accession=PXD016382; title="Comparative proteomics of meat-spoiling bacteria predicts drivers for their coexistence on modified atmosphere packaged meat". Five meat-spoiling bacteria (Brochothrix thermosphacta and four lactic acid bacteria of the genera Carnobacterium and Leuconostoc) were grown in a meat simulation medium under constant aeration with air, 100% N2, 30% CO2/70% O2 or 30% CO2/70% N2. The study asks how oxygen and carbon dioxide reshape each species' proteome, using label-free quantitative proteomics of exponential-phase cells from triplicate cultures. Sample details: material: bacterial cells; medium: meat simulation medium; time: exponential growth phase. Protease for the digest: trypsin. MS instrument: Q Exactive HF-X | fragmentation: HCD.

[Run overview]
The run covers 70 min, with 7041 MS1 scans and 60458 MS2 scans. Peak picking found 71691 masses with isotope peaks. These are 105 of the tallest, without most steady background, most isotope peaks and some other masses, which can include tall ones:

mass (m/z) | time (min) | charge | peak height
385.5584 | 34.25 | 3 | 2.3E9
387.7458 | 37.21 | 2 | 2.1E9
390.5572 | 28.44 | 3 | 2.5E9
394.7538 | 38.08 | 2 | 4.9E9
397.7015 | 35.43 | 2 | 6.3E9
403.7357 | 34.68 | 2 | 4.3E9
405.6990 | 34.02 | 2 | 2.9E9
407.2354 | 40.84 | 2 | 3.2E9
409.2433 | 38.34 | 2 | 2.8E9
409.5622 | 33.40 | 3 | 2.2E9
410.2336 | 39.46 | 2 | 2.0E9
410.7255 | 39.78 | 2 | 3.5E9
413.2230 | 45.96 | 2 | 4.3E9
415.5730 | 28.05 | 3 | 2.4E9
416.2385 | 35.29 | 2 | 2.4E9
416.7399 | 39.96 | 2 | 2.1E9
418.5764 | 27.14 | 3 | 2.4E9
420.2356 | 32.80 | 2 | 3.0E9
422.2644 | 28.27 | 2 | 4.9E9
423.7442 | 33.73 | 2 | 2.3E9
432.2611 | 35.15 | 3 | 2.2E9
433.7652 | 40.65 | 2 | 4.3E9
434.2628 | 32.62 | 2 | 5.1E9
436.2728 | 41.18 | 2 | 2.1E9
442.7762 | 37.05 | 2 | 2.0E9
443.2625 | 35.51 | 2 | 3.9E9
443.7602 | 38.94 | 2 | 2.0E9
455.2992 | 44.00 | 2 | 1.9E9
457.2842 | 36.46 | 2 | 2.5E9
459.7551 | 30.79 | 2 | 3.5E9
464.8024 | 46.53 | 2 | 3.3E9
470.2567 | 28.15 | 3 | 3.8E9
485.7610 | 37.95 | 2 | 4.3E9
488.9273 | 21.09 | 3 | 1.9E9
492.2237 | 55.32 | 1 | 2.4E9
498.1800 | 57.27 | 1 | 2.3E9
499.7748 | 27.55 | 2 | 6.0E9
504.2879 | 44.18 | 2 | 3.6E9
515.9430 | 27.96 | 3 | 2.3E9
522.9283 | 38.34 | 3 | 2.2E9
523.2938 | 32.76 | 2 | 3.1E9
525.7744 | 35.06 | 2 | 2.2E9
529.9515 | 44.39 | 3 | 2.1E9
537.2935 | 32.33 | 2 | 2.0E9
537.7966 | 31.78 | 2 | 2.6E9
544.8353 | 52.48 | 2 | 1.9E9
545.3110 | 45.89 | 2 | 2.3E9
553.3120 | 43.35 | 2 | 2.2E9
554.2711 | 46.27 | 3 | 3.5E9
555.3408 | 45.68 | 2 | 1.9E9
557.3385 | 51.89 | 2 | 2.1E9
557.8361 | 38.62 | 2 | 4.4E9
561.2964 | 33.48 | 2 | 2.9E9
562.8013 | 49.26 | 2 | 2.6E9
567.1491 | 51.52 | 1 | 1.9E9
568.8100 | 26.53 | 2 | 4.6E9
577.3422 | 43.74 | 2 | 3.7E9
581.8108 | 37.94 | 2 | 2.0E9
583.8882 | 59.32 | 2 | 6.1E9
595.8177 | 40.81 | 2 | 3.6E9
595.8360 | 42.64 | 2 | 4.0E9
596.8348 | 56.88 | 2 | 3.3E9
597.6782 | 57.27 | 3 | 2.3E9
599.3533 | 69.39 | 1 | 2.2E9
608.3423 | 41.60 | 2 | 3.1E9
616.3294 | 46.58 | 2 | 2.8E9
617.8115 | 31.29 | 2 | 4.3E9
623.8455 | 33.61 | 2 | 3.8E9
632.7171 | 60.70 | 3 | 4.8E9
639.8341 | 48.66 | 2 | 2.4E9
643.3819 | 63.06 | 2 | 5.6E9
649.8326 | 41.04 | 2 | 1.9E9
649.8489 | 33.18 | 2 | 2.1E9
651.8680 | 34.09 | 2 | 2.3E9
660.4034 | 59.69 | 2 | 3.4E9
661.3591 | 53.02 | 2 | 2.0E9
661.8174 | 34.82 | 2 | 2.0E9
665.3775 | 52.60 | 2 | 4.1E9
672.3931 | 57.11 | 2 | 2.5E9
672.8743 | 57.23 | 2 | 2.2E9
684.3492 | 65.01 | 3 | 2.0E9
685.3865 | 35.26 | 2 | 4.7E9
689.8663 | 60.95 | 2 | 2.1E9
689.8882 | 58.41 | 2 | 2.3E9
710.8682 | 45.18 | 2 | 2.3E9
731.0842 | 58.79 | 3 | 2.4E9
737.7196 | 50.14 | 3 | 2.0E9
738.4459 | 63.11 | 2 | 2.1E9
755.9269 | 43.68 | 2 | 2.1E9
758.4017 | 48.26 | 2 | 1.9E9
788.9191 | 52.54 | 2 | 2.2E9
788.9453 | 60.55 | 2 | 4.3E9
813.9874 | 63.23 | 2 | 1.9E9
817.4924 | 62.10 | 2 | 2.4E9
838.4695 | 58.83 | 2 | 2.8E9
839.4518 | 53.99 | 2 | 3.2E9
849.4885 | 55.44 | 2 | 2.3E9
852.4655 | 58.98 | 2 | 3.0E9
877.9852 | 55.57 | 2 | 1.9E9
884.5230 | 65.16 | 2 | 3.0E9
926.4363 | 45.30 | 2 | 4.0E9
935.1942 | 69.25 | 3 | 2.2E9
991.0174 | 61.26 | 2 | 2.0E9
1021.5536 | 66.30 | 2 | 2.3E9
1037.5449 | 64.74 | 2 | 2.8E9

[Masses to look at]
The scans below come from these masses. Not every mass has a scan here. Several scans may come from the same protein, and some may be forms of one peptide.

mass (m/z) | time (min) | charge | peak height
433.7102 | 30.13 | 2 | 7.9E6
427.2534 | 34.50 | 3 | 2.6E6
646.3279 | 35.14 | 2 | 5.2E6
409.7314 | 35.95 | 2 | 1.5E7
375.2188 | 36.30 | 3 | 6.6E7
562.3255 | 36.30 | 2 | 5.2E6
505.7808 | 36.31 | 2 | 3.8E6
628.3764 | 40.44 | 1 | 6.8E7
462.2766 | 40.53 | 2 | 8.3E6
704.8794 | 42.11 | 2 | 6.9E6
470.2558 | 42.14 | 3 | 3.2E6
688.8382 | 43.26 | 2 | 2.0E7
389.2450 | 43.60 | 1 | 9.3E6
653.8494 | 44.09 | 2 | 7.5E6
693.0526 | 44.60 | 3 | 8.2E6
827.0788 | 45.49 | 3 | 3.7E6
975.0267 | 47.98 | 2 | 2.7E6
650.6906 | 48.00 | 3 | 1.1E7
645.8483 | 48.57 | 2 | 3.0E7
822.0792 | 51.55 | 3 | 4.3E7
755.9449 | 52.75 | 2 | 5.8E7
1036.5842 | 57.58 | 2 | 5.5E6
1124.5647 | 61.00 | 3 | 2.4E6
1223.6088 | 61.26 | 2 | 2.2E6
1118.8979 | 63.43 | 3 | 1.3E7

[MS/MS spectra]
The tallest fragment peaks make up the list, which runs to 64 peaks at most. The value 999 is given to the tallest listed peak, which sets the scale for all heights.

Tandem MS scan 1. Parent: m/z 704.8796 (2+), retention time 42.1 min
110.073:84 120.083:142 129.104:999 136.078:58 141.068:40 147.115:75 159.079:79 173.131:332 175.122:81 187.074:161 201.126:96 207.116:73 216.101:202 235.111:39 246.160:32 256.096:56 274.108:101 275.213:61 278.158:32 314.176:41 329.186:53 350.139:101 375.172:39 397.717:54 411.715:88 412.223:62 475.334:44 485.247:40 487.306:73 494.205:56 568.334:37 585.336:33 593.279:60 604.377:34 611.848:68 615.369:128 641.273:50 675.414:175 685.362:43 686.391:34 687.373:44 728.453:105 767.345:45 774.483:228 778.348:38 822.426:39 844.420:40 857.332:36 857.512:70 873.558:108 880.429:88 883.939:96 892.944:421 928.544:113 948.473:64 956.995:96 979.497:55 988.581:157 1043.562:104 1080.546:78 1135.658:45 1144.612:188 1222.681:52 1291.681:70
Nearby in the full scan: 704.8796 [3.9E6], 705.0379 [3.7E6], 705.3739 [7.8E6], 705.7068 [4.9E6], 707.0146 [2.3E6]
Annotation: 147.115: y(1) +K, 275.213: y(2) +K, 475.334: y(4) +TV, 604.377: y(5) +E, 675.414: y(6) +A, 774.483: y(7) +V, 873.558: y(8) +V, 988.581: y(9) +D, 1135.658: y(10) +F, 568.334: y(10)^2, 1222.681: y(11) +S, 611.848: y(11)^2, 187.074: b(2) +GE, 274.108: b(3) +S, 129.104: y(1)-H2O, 256.096: b(3)-H2O, 159.079: a(2), 314.176: int. DVV, 350.139: int. SFD, 120.083: immonium F
Assignment: GESFDVVAETVKK - 99%
Probable second peptide in the scan: SIKPSGDHFTDAEIQQIAR/3 at m/z 705.04, with 175.122: y(1), 201.126: b(2), 246.160: y(2), 487.306: y(4), 615.369: y(5), 685.362: b(7), 728.453: y(6), 822.426: b(8), 1043.562: y(9), 1144.612: y(10), 1291.681: y(11)

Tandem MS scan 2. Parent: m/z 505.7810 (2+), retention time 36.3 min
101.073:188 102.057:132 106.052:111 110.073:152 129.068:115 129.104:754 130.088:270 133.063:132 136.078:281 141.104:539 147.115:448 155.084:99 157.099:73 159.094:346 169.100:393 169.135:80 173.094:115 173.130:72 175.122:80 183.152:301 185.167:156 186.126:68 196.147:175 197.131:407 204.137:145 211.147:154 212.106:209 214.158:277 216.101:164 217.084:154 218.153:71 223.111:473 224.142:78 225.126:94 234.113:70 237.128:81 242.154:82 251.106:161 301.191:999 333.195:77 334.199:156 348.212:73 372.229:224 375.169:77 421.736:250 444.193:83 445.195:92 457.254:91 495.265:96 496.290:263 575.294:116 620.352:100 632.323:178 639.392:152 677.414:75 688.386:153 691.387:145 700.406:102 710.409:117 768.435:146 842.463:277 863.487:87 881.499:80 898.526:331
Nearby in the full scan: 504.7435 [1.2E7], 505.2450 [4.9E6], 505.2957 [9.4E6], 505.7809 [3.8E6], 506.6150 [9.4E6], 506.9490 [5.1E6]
Annotation: 133.063: y(1) +N, 495.265: y(4) +SFK, 632.323: y(5) +H, 842.463: y(7) +PI, 421.736: y(7)^2, 457.254: y(8)^2 +A, 169.100: b(2) +PA, 141.104: a(2), 110.073: immonium H
Assignment: PAPIHSFKN - 65%

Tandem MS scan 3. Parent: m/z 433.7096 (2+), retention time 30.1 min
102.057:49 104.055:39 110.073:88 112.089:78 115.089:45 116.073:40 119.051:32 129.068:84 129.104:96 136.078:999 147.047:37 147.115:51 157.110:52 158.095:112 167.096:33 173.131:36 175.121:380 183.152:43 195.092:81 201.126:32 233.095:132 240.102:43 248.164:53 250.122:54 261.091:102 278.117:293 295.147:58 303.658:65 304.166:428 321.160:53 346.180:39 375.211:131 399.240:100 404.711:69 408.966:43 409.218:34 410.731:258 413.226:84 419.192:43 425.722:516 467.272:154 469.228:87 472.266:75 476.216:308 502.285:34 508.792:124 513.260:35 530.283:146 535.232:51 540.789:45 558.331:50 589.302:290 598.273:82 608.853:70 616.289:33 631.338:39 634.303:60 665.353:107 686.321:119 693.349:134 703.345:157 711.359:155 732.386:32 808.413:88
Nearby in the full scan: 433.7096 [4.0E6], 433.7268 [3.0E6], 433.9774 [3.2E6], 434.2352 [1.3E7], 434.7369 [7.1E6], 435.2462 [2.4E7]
Annotation: 175.121: y(1) +R, 304.166: y(2) +E, 419.192: y(3) +D, 476.216: y(4) +G, 589.302: y(5) +I, 703.345: y(6) +N, 278.117: b(2) +YN, 157.110: y(1)-H2O, 158.095: y(1)-NH3, 686.321: y(6)-NH3, 261.091: b(2)-NH3, 250.122: a(2), 102.057: immonium E, 112.089: immonium R-NH3, 136.078: immonium Y
Assignment: YNIGDER - 99%

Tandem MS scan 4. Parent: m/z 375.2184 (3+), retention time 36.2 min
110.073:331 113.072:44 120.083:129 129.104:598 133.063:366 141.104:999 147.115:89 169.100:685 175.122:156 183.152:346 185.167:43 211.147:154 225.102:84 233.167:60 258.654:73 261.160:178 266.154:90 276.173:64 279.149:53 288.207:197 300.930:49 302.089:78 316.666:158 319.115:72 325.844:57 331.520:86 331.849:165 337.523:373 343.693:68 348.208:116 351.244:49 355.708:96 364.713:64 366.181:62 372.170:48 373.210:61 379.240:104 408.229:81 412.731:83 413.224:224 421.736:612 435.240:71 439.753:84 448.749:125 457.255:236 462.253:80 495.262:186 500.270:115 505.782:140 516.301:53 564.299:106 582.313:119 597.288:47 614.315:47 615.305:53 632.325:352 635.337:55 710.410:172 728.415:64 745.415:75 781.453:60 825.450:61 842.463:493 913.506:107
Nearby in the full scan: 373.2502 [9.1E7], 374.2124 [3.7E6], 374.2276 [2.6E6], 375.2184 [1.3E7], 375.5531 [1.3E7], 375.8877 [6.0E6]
Annotation: 133.063: y(1) +N, 261.160: y(2) +K, 408.229: y(3) +F, 495.262: y(4) +S, 632.325: y(5) +H, 316.666: y(5)^2, 745.415: y(6) +I, 373.210: y(6)^2, 842.463: y(7) +P, 421.736: y(7)^2, 913.506: y(8) +A, 457.255: y(8)^2, 505.782: y(9)^2 +P, 337.523: y(9)^3, 211.147: b(2) +IP, 379.240: b(4) +AP, 614.315: y(5)-H2O, 412.731: y(7)-H2O^2, 413.224: y(7)-NH3^2, 183.152: a(2), 351.244: a(4), 141.104: int. PA-CO, 169.100: int. PA, 225.102: int. HS, 266.154: int. PAP, 276.173: int. FK, 348.208: int. PIH, 372.170: int. HSF, 435.240: int. PIHS, 500.270: int. HSFK, 516.301: int. PAPIH, 582.313: int. PIHSF, 710.410: int. PIHSFK, 110.073: immonium H, 120.083: immonium F
Assignment: IPAPIHSFKN - 99%

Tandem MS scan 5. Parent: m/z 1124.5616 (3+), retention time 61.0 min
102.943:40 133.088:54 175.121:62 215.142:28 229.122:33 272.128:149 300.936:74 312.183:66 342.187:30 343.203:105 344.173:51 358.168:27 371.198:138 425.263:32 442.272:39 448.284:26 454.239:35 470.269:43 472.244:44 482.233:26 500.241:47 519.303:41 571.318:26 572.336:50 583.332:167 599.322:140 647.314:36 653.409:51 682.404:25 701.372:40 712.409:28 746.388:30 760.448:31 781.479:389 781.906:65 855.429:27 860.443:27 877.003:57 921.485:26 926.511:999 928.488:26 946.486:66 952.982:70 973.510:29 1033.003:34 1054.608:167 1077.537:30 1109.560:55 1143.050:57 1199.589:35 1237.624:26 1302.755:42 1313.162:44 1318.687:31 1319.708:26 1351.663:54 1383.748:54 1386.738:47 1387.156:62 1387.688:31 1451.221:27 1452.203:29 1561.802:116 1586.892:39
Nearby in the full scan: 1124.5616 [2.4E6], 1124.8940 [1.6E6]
Annotation: 175.121: y(1) +R, 312.183: y(2) +H, 425.263: y(3) +I, 572.336: y(4) +F, 701.372: y(5) +E, 946.486: y(8) +SSA, 1109.560: y(9) +Y, 1237.624: y(10) +Q, 1351.663: y(11) +N, 1561.802: y(13) +PI, 952.982: y(16)^2 +PVM[+15.9949], 1033.003: y(17)^2 +C[+57.0215], 1143.050: y(19)^2 +GY, 1199.589: y(20)^2 +L, 1313.162: y(23)^2 +GGL, 1451.221: y(25)^2 +EF, 272.128: b(3) +VGD, 371.198: b(4) +V, 470.269: b(5) +V, 599.322: b(6) +E, 746.388: b(7) +F, 860.443: b(9) +GG, 973.510: b(10) +L, 342.187: y(5)-H2O^2, 928.488: y(8)-H2O, 343.203: a(4), 442.272: a(5), 571.318: a(6)
Assignment: VGDVVEFGGLLGYC[+57.0215]PVM[+15.9949]PINQYSSAEFIHR picked at isotope +1 - 98%

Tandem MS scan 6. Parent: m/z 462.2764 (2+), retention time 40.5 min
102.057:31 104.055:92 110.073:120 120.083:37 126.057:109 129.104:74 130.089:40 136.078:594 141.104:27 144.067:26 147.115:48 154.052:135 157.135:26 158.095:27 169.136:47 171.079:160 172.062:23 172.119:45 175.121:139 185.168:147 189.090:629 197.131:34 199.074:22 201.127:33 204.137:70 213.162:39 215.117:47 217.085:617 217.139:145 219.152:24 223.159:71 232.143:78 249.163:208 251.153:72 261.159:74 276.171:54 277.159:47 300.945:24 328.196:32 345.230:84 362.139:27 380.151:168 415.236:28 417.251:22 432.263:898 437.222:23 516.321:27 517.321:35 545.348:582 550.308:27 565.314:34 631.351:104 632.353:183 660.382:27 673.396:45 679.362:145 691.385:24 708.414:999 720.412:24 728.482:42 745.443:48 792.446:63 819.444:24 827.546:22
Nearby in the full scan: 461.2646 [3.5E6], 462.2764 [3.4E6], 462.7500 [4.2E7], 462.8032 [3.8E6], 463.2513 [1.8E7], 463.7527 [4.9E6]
Annotation: 147.115: y(1) +K, 673.396: y(6), 251.153: b(2) +HI, 437.222: b(4) +AD, 550.308: b(5) +L, 129.104: y(1)-H2O, 130.089: y(1)-NH3, 328.196: y(6)-H2O^2, 223.159: a(2), 110.073: immonium H
Assignment: HIADLNLK - 90%

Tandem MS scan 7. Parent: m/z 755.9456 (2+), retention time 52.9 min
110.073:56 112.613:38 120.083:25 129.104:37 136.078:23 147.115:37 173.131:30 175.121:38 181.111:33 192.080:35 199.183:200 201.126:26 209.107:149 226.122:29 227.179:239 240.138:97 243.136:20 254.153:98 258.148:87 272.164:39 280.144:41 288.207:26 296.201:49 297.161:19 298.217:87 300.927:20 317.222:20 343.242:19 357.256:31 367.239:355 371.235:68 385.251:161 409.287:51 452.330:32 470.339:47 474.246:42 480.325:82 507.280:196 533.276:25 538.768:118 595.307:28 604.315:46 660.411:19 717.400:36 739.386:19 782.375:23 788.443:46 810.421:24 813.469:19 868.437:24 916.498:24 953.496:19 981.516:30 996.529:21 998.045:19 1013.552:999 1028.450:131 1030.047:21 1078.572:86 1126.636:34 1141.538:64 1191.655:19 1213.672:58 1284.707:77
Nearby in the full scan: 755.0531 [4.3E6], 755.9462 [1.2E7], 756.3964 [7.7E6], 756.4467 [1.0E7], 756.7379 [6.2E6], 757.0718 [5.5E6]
Annotation: 175.121: y(1) +R, 533.276: y(4) +QTE, 604.315: y(5) +A, 717.400: y(6) +L, 788.443: y(7) +A, 916.498: y(8) +Q, 1013.552: y(9) +P, 507.280: y(9)^2, 1126.636: y(10) +I, 1213.672: y(11) +S, 1284.707: y(12) +A, 227.179: b(2) +LI, 298.217: b(3) +A, 385.251: b(4) +S, 996.529: y(9)-NH3, 367.239: b(4)-H2O, 480.325: b(5)-H2O, 199.183: a(2), 357.256: a(4), 173.131: int. SI-CO, 201.126: int. SI, 226.122: int. PQ, 254.153: int. IAS-H2O, 272.164: int. IAS, 297.161: int. PQA
Assignment: LIASIPQALAQTER - 99%

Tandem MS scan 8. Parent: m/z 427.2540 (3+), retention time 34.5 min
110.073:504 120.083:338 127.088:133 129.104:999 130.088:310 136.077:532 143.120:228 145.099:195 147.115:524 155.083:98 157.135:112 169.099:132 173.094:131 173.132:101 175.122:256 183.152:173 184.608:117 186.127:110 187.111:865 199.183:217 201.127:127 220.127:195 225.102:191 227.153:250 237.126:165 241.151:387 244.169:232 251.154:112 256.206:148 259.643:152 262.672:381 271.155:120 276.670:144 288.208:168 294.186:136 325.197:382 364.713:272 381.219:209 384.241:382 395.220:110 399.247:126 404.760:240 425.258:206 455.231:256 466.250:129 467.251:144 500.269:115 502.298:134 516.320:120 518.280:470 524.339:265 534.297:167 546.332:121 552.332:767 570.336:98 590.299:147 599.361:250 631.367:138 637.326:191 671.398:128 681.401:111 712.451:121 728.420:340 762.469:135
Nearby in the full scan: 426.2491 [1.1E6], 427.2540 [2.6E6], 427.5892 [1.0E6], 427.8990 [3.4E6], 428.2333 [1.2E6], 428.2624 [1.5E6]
Annotation: 147.115: y(1) +K, 294.186: y(2) +F, 381.219: y(3) +S, 518.280: y(4) +H, 259.643: y(4)^2, 631.367: y(5) +I, 728.420: y(6) +P, 364.713: y(6)^2, 271.155: b(3) +GGR, 384.241: b(4) +I, 241.151: b(5)^2 +P, 552.332: b(6) +A, 276.670: b(6)^2, 325.197: b(7)^2 +P, 762.469: b(8) +I, 129.104: y(1)-H2O, 130.088: y(1)-NH3, 500.269: y(4)-H2O, 524.339: a(6), 169.099: int. PA, 225.102: int. HS, 251.154: int. IH, 110.073: immonium H, 120.083: immonium F
Assignment: GGRIPAPIHSFK - 99%

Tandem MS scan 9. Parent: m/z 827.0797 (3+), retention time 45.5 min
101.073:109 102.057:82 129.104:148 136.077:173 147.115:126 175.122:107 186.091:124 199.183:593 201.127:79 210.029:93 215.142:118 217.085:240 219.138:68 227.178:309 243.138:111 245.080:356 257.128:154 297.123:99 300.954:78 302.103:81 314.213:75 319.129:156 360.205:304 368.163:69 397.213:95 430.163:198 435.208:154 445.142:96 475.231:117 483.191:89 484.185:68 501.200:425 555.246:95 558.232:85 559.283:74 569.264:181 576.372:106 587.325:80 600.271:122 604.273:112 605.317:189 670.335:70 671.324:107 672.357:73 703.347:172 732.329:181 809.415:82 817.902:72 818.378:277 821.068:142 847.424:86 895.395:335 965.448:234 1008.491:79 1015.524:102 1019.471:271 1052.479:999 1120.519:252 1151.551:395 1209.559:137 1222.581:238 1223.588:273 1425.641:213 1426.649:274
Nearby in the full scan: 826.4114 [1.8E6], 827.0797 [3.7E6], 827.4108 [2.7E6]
Annotation: 147.115: y(1) +K, 435.208: y(4) +GC[+57.0215]A, 605.317: y(6) +GL, 847.424: y(8) +NQ, 1019.471: y(10) +GD, 1120.519: y(11) +T, 559.283: b(10)^2, 129.104: y(1)-H2O, 201.127: y(2)-NH3, 445.142: b(4)-NH3, 558.232: b(5)-NH3, 670.335: b(6)-H2O, 671.324: b(6)-NH3, 101.073: a(1), 821.068: precursor-H2O^3, 102.057: immonium E
Assignment: QM[+15.9949]GEIIKETAELTGDNQGLGC[+57.0215]AK - 90%

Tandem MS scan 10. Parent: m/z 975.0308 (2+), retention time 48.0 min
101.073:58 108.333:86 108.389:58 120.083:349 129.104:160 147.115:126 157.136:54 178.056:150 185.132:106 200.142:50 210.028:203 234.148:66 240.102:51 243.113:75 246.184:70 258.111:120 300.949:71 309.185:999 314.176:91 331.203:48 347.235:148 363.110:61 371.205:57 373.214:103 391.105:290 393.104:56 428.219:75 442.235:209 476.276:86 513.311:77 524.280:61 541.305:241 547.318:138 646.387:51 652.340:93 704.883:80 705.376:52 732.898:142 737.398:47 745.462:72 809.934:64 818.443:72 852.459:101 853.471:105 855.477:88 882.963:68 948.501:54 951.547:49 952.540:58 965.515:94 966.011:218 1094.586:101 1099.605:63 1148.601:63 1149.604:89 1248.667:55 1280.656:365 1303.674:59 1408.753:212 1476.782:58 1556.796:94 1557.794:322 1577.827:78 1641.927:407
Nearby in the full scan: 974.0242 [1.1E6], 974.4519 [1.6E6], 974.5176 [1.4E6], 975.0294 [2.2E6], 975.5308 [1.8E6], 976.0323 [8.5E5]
Annotation: 147.115: y(1) +K, 246.184: y(2) +V, 347.235: y(3) +T, 476.276: y(4) +E, 547.318: y(5) +A, 646.387: y(6) +V, 745.462: y(7) +V, 1094.586: y(10) +SFD, 1280.656: y(12) +GE, 1408.753: y(13) +K, 704.883: y(13)^2, 818.443: y(15)^2 +QV, 882.963: y(16)^2 +E, 185.132: b(2) +AL, 314.176: b(3) +E, 442.235: b(4) +Q, 541.305: b(5) +V, 855.477: b(8) +KGE, 1303.674: b(12), 652.340: b(12)^2, 737.398: b(14)^2 +VA, 129.104: y(1)-H2O, 809.934: y(15)-NH3^2, 524.280: b(5)-NH3, 157.136: a(2), 513.311: a(5), 101.073: immonium Q, 120.083: immonium F
Assignment: ALEQVKGESFDVVAETVK - 99%

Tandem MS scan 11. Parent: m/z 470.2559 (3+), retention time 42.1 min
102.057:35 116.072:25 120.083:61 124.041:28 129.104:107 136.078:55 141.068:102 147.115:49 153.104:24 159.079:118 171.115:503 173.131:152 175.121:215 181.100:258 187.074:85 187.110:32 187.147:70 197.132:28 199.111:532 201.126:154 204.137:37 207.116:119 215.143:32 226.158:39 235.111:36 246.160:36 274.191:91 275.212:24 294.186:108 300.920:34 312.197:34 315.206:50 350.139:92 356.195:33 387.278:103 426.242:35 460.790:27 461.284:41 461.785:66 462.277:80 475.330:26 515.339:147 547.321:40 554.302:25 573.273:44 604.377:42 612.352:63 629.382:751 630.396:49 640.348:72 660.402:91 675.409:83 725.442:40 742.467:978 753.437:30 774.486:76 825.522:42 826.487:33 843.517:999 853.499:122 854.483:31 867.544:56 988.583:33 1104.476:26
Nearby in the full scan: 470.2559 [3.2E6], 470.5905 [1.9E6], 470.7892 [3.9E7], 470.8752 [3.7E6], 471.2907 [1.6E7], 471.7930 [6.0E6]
Same neutral mass as scan 1, in a different charge state and at about the same time. Recurring here: scan 1's b(2), y(1), y(2), y(4), y(5), y(6), y(7) and y(9).
Annotation: 147.115: y(1) +K, 275.212: y(2) +K, 475.330: y(4) +TV, 604.377: y(5) +E, 675.409: y(6) +A, 774.486: y(7) +V, 988.583: y(9) +DV, 187.074: b(2) +GE, 129.104: y(1)-H2O, 159.079: a(2), 102.057: immonium E, 120.083: immonium F
Assignment: GESFDVVAETVKK - 90%
Probable second peptide in the scan: PTINQLVR/2 at m/z 470.79, with 175.121: y(1), 199.111: b(2), 274.191: y(2), 312.197: b(3), 387.278: y(3), 426.242: b(4), 515.339: y(4), 554.302: b(5), 629.382: y(5), 742.467: y(6), 843.517: y(7)

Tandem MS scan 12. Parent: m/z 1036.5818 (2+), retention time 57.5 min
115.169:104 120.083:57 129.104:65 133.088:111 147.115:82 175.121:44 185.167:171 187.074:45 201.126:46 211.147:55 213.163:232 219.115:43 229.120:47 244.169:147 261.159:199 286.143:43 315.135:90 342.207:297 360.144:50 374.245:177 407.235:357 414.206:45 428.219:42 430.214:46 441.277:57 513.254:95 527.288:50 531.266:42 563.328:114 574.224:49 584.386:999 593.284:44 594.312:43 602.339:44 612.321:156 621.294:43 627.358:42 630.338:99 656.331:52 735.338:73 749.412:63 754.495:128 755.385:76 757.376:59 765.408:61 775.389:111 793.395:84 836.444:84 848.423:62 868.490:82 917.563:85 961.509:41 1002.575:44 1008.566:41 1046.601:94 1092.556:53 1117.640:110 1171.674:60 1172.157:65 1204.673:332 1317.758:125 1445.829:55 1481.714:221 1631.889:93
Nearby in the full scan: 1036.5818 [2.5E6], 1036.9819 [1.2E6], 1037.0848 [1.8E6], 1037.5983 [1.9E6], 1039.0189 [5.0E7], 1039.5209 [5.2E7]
Annotation: 147.115: y(1) +K, 261.159: y(2) +N, 374.245: y(3) +I, 584.386: y(5) +PI, 754.495: y(7) +GI, 917.563: y(8) +Y, 1046.601: y(9) +E, 1117.640: y(10) +A, 1204.673: y(11) +S, 1317.758: y(12) +I, 1445.829: y(13) +Q, 1631.889: y(15) +GE, 213.163: b(2) +LV, 342.207: b(3) +E, 441.277: b(4) +V, 868.490: b(8), 129.104: y(1)-H2O, 185.167: a(2), 187.074: int. GE, 201.126: int. IS, 211.147: int. IP, 229.120: int. VE, 286.143: int. EVG, 315.135: int. GEQ, 414.206: int. VGEQ, 428.219: int. GEQI
Assignment: LVEVGEQISAEYGIPIINK - 99%

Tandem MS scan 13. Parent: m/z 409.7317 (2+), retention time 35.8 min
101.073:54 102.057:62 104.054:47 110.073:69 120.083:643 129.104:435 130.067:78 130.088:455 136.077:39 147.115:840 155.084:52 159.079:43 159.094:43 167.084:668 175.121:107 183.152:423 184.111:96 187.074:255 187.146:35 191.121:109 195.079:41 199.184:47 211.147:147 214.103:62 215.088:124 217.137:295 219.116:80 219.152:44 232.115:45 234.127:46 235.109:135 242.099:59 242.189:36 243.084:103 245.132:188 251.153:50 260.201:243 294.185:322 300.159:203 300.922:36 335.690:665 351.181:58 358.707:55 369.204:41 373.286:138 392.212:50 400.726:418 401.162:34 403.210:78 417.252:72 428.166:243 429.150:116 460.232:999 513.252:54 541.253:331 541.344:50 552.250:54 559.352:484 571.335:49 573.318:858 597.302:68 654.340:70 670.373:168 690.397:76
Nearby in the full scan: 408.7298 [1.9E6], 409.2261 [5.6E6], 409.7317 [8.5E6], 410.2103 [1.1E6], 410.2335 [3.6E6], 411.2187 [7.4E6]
Annotation: 147.115: y(1) +K, 260.201: y(2) +I, 373.286: y(3) +I, 559.352: y(5) +GE, 690.397: y(6) +M, 129.104: y(1)-H2O, 130.088: y(1)-NH3, 242.189: y(2)-H2O, 541.344: y(5)-H2O, 242.099: b(2)-H2O, 243.084: b(2)-NH3, 428.166: b(4)-H2O, 429.150: b(4)-NH3, 541.253: b(5)-H2O, 654.340: b(6)-H2O, 101.073: a(1), 232.115: a(2), 400.726: precursor-H2O^2, 300.159: int. GEI, 102.057: immonium E, 104.054: immonium M
Assignment: QMGEIIK - 98%
Probable second peptide in the scan: FPLGGNGR/2 at m/z 409.23, with 175.121: y(1), 245.132: b(2), 403.210: y(4), 460.232: y(5), 573.318: y(6), 670.373: y(7)

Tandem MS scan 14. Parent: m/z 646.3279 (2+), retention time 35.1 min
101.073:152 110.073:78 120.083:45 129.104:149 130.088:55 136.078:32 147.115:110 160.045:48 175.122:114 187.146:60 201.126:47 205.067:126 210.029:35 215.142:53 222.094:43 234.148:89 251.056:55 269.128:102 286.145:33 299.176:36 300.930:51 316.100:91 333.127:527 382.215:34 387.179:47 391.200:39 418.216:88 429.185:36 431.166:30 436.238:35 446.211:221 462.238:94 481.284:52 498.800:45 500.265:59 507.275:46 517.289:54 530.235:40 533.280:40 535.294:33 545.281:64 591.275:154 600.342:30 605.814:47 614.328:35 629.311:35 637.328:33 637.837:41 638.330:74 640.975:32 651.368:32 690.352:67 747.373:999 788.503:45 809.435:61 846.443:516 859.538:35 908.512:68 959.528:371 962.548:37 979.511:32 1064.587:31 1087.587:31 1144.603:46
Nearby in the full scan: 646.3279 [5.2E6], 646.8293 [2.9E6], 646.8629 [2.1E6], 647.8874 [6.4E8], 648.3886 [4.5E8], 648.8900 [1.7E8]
Annotation: 175.122: y(1) +R, 391.200: y(3) +SE, 462.238: y(4) +A, 591.275: y(5) +E, 690.352: y(6) +V, 747.373: y(7) +G, 846.443: y(8) +V, 959.528: y(9) +L, 1087.587: y(10) +Q, 1144.603: y(11) +G, 205.067: b(2) +M[+15.9949]G, 333.127: b(3) +Q, 446.211: b(4) +L, 545.281: b(5) +V, 535.294: y(10)-H2O^2, 269.128: b(3)-CH4SO, 316.100: b(3)-NH3, 382.215: b(4)-CH4SO, 429.185: b(4)-NH3, 481.284: b(5)-CH4SO, 418.216: a(4), 517.289: a(5), 614.328: precursor-CH4SO^2, 637.328: precursor-H2O^2, 299.176: int. GQL, 101.073: immonium Q
Assignment: M[+15.9949]GQLVGVEASER - 99%
Probable second peptide in the scan: EVGVVASPHELR/2 at m/z 646.86, with 286.145: b(3), 651.368: y(5), 809.435: y(7), 908.512: y(8)

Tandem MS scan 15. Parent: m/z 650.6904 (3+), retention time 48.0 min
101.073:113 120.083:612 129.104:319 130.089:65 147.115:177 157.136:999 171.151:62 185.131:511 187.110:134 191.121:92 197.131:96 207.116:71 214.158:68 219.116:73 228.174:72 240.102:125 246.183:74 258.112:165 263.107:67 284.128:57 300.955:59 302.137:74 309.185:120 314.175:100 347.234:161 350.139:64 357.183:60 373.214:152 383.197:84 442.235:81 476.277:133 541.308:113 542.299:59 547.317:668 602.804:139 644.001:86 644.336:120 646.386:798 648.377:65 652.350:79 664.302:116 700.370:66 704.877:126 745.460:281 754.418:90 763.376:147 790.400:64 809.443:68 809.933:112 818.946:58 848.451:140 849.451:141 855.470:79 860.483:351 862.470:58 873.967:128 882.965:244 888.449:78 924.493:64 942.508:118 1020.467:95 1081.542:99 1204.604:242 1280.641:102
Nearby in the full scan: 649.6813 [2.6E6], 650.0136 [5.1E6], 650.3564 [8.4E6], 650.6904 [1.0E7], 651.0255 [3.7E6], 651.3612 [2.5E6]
Annotation: 147.115: y(1) +K, 246.183: y(2) +V, 347.234: y(3) +T, 476.277: y(4) +E, 547.317: y(5) +A, 646.386: y(6) +V, 745.460: y(7) +V, 860.483: y(8) +D, 1280.641: y(12), 704.877: y(13)^2 +K, 754.418: y(14)^2 +V, 882.965: y(16)^2 +EQ, 185.131: b(2) +AL, 314.175: b(3) +E, 442.235: b(4) +Q, 541.308: b(5) +V, 855.470: b(8) +KGE, 942.508: b(9) +S, 1204.604: b(11) +FD, 602.804: b(11)^2, 129.104: y(1)-H2O, 130.089: y(1)-NH3, 228.174: y(2)-H2O, 809.443: y(15)-H2O^2, 809.933: y(15)-NH3^2, 873.967: y(16)-H2O^2, 924.493: b(9)-H2O, 157.136: a(2), 240.102: int. EQ-H2O, 258.112: int. EQ, 263.107: int. FD, 284.128: int. AET-H2O, 302.137: int. AET, 350.139: int. SFD, 357.183: int. EQV, 101.073: immonium Q, 120.083: immonium F
Assignment: ALEQVKGESFDVVAETVK picked at isotope +1 - 99%

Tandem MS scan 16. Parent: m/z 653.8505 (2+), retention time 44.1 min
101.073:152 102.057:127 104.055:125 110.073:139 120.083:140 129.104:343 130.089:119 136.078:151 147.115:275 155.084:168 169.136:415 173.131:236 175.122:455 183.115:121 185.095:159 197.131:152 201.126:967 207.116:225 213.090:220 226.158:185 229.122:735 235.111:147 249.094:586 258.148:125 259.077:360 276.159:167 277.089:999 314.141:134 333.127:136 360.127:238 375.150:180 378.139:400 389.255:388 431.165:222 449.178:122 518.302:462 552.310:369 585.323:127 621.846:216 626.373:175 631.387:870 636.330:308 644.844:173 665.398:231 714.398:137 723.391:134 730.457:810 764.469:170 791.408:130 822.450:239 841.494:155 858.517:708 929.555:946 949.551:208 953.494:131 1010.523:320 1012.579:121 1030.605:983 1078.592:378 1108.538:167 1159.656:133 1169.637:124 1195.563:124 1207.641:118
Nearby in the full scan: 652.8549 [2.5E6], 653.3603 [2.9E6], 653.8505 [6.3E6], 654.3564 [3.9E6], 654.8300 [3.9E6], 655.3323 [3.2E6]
Annotation: 175.122: y(1) +R, 389.255: y(3) +TI, 518.302: y(4) +E, 631.387: y(5) +L, 730.457: y(6) +V, 858.517: y(7) +Q, 929.555: y(8) +A, 1030.605: y(9) +T, 1159.656: y(10) +E, 277.089: b(2) +M[+15.9949]E, 378.139: b(3) +T, 449.178: b(4) +A, 841.494: y(7)-NH3, 213.090: b(2)-CH4SO, 259.077: b(2)-H2O, 314.141: b(3)-CH4SO, 360.127: b(3)-H2O, 431.165: b(4)-H2O, 249.094: a(2), 621.846: precursor-CH4SO^2, 644.844: precursor-H2O^2, 101.073: immonium Q, 102.057: immonium E, 104.055: immonium M
Assignment: M[+15.9949]ETAQVLETIR - 90%
Probable second peptide in the scan: VEEGQVIYIEK/2 at m/z 653.86, with 147.115: y(1), 229.122: b(2), 276.159: y(2), 552.310: y(4), 665.398: y(5), 764.469: y(6), 949.551: y(8), 1078.592: y(9), 1207.641: y(10)

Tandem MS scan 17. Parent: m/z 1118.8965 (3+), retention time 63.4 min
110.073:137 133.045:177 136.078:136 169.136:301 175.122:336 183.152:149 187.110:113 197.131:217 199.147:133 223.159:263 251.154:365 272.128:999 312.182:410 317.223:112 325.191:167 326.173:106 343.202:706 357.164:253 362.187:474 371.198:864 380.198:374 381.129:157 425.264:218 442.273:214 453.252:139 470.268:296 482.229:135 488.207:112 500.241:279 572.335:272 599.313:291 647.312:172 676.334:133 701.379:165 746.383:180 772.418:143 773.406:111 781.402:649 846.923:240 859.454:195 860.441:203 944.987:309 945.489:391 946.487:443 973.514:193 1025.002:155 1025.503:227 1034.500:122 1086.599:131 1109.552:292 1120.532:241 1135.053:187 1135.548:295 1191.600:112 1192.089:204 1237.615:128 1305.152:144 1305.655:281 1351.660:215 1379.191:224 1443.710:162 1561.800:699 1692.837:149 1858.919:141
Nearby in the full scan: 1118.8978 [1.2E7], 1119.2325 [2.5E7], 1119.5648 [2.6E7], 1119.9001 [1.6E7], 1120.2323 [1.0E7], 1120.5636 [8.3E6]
Annotation: 175.122: y(1) +R, 312.182: y(2) +H, 425.264: y(3) +I, 572.335: y(4) +F, 701.379: y(5) +E, 772.418: y(6) +A, 859.454: y(7) +S, 946.487: y(8) +S, 1109.552: y(9) +Y, 1237.615: y(10) +Q, 1351.660: y(11) +N, 676.334: y(11)^2, 1561.800: y(13) +PI, 781.402: y(13)^2, 1692.837: y(14) +M, 846.923: y(14)^2, 944.987: y(16)^2 +PV, 1025.002: y(17)^2 +C[+57.0215], 1135.053: y(19)^2 +GY, 1191.600: y(20)^2 +L, 1305.152: y(23)^2 +GGL, 272.128: b(3) +VGD, 371.198: b(4) +V, 470.268: b(5) +V, 599.313: b(6) +E, 746.383: b(7) +F, 973.514: b(10) +GGL, 1086.599: b(11) +L, 343.202: a(4), 442.273: a(5), 169.136: int. PV-CO, 197.131: int. PV, 199.147: int. VV, 325.191: int. PIN, 357.164: int. C[+57.0215]PV, 381.129: int. GYC[+57.0215], 453.252: int. PINQ, 488.207: int. C[+57.0215]PVM, 110.073: immonium H, 133.045: immonium C(cam), 136.078: immonium Y, 945.489: y(16)^2 isotope, 1025.503: y(17)^2 isotope, 1135.548: y(19)^2 isotope, 1305.655: y(23)^2 isotope
Assignment: VGDVVEFGGLLGYC[+57.0215]PVMPINQYSSAEFIHR - 99%
Probable second peptide in the scan: HIEPWIEEAVVEMENDGIK/2 at m/z 1119.55, with 251.154: b(2), 317.223: y(3), 380.198: b(3), 1034.500: y(9), 1858.919: y(16)

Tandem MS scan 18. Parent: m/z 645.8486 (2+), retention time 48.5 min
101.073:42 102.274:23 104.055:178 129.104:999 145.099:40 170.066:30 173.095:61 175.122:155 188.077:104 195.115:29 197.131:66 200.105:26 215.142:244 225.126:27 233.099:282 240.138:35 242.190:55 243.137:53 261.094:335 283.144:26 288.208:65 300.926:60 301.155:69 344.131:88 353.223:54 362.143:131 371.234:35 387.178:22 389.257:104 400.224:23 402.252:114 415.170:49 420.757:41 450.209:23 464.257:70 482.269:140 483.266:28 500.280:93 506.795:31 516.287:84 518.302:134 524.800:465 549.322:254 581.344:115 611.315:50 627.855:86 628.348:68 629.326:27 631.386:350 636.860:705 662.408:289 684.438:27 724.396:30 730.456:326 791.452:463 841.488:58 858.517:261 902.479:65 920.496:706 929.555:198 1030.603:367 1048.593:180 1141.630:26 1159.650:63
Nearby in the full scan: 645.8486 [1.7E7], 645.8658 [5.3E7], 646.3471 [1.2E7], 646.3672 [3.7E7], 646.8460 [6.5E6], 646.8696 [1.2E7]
Relative to scan 16, this peptide measures about 16.00 Da lighter. Recurring here: that scan's y(3), y(4), y(5), y(6), y(7), y(8), y(9) and y(10). Shifted by that mass: scan 16's b(3) to 362.143.
Annotation: 175.122: y(1) +R, 288.208: y(2) +I, 389.257: y(3) +T, 518.302: y(4) +E, 631.386: y(5) +L, 730.456: y(6) +V, 858.517: y(7) +Q, 929.555: y(8) +A, 1030.603: y(9) +T, 1159.650: y(10) +E, 261.094: b(2) +ME, 362.143: b(3) +T, 841.488: y(7)-NH3, 420.757: y(7)-H2O^2, 506.795: y(9)-H2O^2, 1141.630: y(10)-H2O, 344.131: b(3)-H2O, 415.170: b(4)-H2O, 233.099: a(2), 283.144: int. TAQ-H2O, 301.155: int. TAQ, 400.224: int. TAQV, 101.073: immonium Q, 104.055: immonium M
Assignment: METAQVLETIR - 99%

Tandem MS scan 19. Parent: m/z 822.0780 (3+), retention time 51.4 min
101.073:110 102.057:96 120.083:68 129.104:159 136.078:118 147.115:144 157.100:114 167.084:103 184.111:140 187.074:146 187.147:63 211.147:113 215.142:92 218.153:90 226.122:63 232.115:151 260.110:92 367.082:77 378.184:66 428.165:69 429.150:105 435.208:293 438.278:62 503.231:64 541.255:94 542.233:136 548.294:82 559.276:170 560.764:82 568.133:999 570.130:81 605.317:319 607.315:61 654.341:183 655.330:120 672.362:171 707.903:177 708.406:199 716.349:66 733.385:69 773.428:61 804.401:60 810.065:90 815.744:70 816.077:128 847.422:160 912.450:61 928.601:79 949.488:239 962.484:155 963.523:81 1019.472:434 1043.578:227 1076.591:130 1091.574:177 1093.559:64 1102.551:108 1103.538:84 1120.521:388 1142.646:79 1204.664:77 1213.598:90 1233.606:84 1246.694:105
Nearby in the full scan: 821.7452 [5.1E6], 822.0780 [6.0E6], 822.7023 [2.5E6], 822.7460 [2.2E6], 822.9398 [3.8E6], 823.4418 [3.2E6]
Annotation: 147.115: y(1) +K, 218.153: y(2) +A, 378.184: y(3) +C[+57.0215], 435.208: y(4) +G, 548.294: y(5) +L, 605.317: y(6) +G, 847.422: y(8) +NQ, 1019.472: y(10) +GD, 1120.521: y(11) +T, 560.764: y(11)^2, 1233.606: y(12) +L, 260.110: b(2) +QM, 672.362: b(12)^2, 129.104: y(1)-H2O, 716.349: y(7)-NH3, 1093.559: y(21)-H2O^2, 428.165: b(4)-H2O, 429.150: b(4)-NH3, 541.255: b(5)-H2O, 542.233: b(5)-NH3, 654.341: b(6)-H2O, 1213.598: b(11)-NH3, 101.073: a(1), 232.115: a(2), 815.744: precursor-H2O^3, 816.077: precursor-NH3^3, 102.057: immonium E
Assignment: QMGEIIKETAELTGDNQGLGC[+57.0215]AK picked at isotope +1 - 99%

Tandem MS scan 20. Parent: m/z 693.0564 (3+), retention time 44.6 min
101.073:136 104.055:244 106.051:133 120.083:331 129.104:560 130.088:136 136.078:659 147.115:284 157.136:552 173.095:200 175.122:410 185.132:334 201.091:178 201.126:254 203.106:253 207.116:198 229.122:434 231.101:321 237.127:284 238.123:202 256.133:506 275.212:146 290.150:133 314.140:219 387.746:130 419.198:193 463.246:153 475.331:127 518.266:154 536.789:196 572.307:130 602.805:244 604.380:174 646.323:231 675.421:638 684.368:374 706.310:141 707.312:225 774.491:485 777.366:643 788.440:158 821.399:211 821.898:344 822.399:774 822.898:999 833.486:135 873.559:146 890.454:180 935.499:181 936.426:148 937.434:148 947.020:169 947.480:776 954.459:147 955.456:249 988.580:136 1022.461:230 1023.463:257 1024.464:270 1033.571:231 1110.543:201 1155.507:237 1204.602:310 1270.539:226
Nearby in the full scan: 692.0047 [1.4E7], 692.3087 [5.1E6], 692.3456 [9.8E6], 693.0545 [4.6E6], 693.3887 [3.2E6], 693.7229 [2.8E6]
Relative to scan 10, the neutral mass is about 128.10 Da heavier. The peaks in common include that scan's b(2) and y(1). Shifted by that mass, divided by the ion's charge: scan 10's y(3) to 475.331 (y(4) here), y(4) to 604.380 (y(5) here), y(6) to 774.491 (y(7) here), y(7) to 873.559 (y(8) here), y(16)^2 to 947.020 (y(17)^2 here).
Annotation: 147.115: y(1) +K, 275.212: y(2) +K, 475.331: y(4) +TV, 604.380: y(5) +E, 774.491: y(7) +VA, 387.746: y(7)^2, 873.559: y(8) +V, 988.580: y(9) +D, 947.020: y(17)^2, 185.132: b(2) +AL, 1204.602: b(11), 602.805: b(11)^2, 129.104: y(1)-H2O, 130.088: y(1)-NH3, 463.246: b(9)-NH3^2, 157.136: a(2), 101.073: immonium Q, 120.083: immonium F
Assignment: ALEQVKGESFDVVAETVKK - 90%

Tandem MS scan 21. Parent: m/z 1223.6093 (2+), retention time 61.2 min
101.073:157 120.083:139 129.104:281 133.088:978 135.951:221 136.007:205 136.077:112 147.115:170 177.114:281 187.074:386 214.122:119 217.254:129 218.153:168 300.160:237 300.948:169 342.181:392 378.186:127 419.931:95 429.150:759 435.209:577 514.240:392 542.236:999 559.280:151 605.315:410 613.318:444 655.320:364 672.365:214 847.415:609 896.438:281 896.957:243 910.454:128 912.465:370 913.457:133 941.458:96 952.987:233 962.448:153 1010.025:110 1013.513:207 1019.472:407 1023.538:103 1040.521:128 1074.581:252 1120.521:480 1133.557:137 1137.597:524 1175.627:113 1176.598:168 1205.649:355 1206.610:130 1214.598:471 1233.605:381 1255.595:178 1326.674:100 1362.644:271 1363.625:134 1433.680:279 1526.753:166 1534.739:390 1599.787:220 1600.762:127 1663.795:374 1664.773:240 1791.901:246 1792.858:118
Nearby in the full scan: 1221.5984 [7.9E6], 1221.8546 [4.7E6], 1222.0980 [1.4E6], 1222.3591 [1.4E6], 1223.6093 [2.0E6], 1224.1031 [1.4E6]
Compared with scan 9, the neutral mass is about 33.01 Da lighter. Recurring here: scan 9's y(1), y(4), y(6), y(8), y(10) and y(11).
Annotation: 147.115: y(1) +K, 218.153: y(2) +A, 378.186: y(3) +C[+57.0215], 435.209: y(4) +G, 605.315: y(6) +GL, 847.415: y(8) +NQ, 962.448: y(9) +D, 1019.472: y(10) +G, 1120.521: y(11) +T, 1233.605: y(12) +L, 1362.644: y(13) +E, 1433.680: y(14) +A, 1534.739: y(15) +T, 1663.795: y(16) +E, 896.438: y(17)^2 +K, 952.987: y(18)^2 +I, 429.150: b(4), 542.236: b(5) +I, 655.320: b(6) +I, 912.465: b(8) +KE, 1013.513: b(9) +T, 1326.674: b(12) +AEL, 1599.787: b(15) +TGD, 129.104: y(1)-H2O, 514.240: a(5), 1214.598: precursor-H2O^2, 187.074: int. GE, 300.160: int. GEI, 101.073: immonium Q
Assignment: [-17.0265]-QMGEIIKETAELTGDNQGLGC[+57.0215]AK - 90%

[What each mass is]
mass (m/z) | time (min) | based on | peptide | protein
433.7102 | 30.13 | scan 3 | YNIGDER | UPF0210 protein BTBSAS_10170 (A0A1D2KX52)
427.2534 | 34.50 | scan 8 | GGRIPAPIHSFK | UPF0210 protein BTBSAS_10170 (A0A1D2KX52)
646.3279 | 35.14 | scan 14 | M[+15.9949]GQLVGVEASER | UPF0210 protein BTBSAS_10170 (A0A1D2KX52)
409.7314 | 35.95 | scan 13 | QMGEIIK | UPF0210 protein BTBSAS_10170 (A0A1D2KX52)
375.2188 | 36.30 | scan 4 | IPAPIHSFKN | UPF0210 protein BTBSAS_10170 (A0A1D2KX52)
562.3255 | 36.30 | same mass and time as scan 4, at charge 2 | IPAPIHSFKN | UPF0210 protein BTBSAS_10170 (A0A1D2KX52)
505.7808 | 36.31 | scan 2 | PAPIHSFKN (uncertain) | UPF0210 protein BTBSAS_10170 (A0A1D2KX52), if the peptide is right
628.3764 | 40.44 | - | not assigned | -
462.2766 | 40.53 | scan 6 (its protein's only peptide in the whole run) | HIADLNLK | GHKL domain-containing protein (A0AB35FZY9) (rests on one peptide)
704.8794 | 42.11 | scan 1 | GESFDVVAETVKK | UPF0210 protein BTBSAS_10170 (A0A1D2KX52)
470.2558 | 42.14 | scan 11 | GESFDVVAETVKK | UPF0210 protein BTBSAS_10170 (A0A1D2KX52)
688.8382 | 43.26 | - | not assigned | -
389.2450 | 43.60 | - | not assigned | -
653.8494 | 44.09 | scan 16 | M[+15.9949]ETAQVLETIR | UPF0210 protein BTBSAS_10170 (A0A1D2KX52)
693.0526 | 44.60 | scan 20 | ALEQVKGESFDVVAETVKK | UPF0210 protein BTBSAS_10170 (A0A1D2KX52)
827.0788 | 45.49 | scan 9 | QM[+15.9949]GEIIKETAELTGDNQGLGC[+57.0215]AK | UPF0210 protein BTBSAS_10170 (A0A1D2KX52)
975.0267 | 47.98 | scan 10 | ALEQVKGESFDVVAETVK | UPF0210 protein BTBSAS_10170 (A0A1D2KX52)
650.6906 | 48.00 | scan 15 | ALEQVKGESFDVVAETVK picked at isotope +1 | UPF0210 protein BTBSAS_10170 (A0A1D2KX52)
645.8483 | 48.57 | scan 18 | METAQVLETIR | UPF0210 protein BTBSAS_10170 (A0A1D2KX52)
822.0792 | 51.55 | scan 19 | QMGEIIKETAELTGDNQGLGC[+57.0215]AK picked at isotope +1 | UPF0210 protein BTBSAS_10170 (A0A1D2KX52)
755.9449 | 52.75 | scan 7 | LIASIPQALAQTER | UPF0210 protein BTBSAS_10170 (A0A1D2KX52)
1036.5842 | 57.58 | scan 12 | LVEVGEQISAEYGIPIINK | UPF0210 protein BTBSAS_10170 (A0A1D2KX52)
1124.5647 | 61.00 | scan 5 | VGDVVEFGGLLGYC[+57.0215]PVM[+15.9949]PINQYSSAEFIHR picked at isotope +1 | UPF0210 protein BTBSAS_10170 (A0A1D2KX52)
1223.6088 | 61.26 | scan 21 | [-17.0265]-QMGEIIKETAELTGDNQGLGC[+57.0215]AK | UPF0210 protein BTBSAS_10170 (A0A1D2KX52)
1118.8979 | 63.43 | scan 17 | VGDVVEFGGLLGYC[+57.0215]PVMPINQYSSAEFIHR | UPF0210 protein BTBSAS_10170 (A0A1D2KX52)

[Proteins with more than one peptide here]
- Scans 1, 3, 4, 5, 7, 8, 9, 10, 11, 12, 13, 14, 15, 16, 17, 18, 19, 20 and 21: 13 peptides of UPF0210 protein BTBSAS_10170 (BTBSAS_10170, A0A1D2KX52). These scans cover residues 1-11, 55-73, 122-142, 163-185, 226-244, 252-263 and 409-451 of its 451 residues. Scan 2 may belong here too.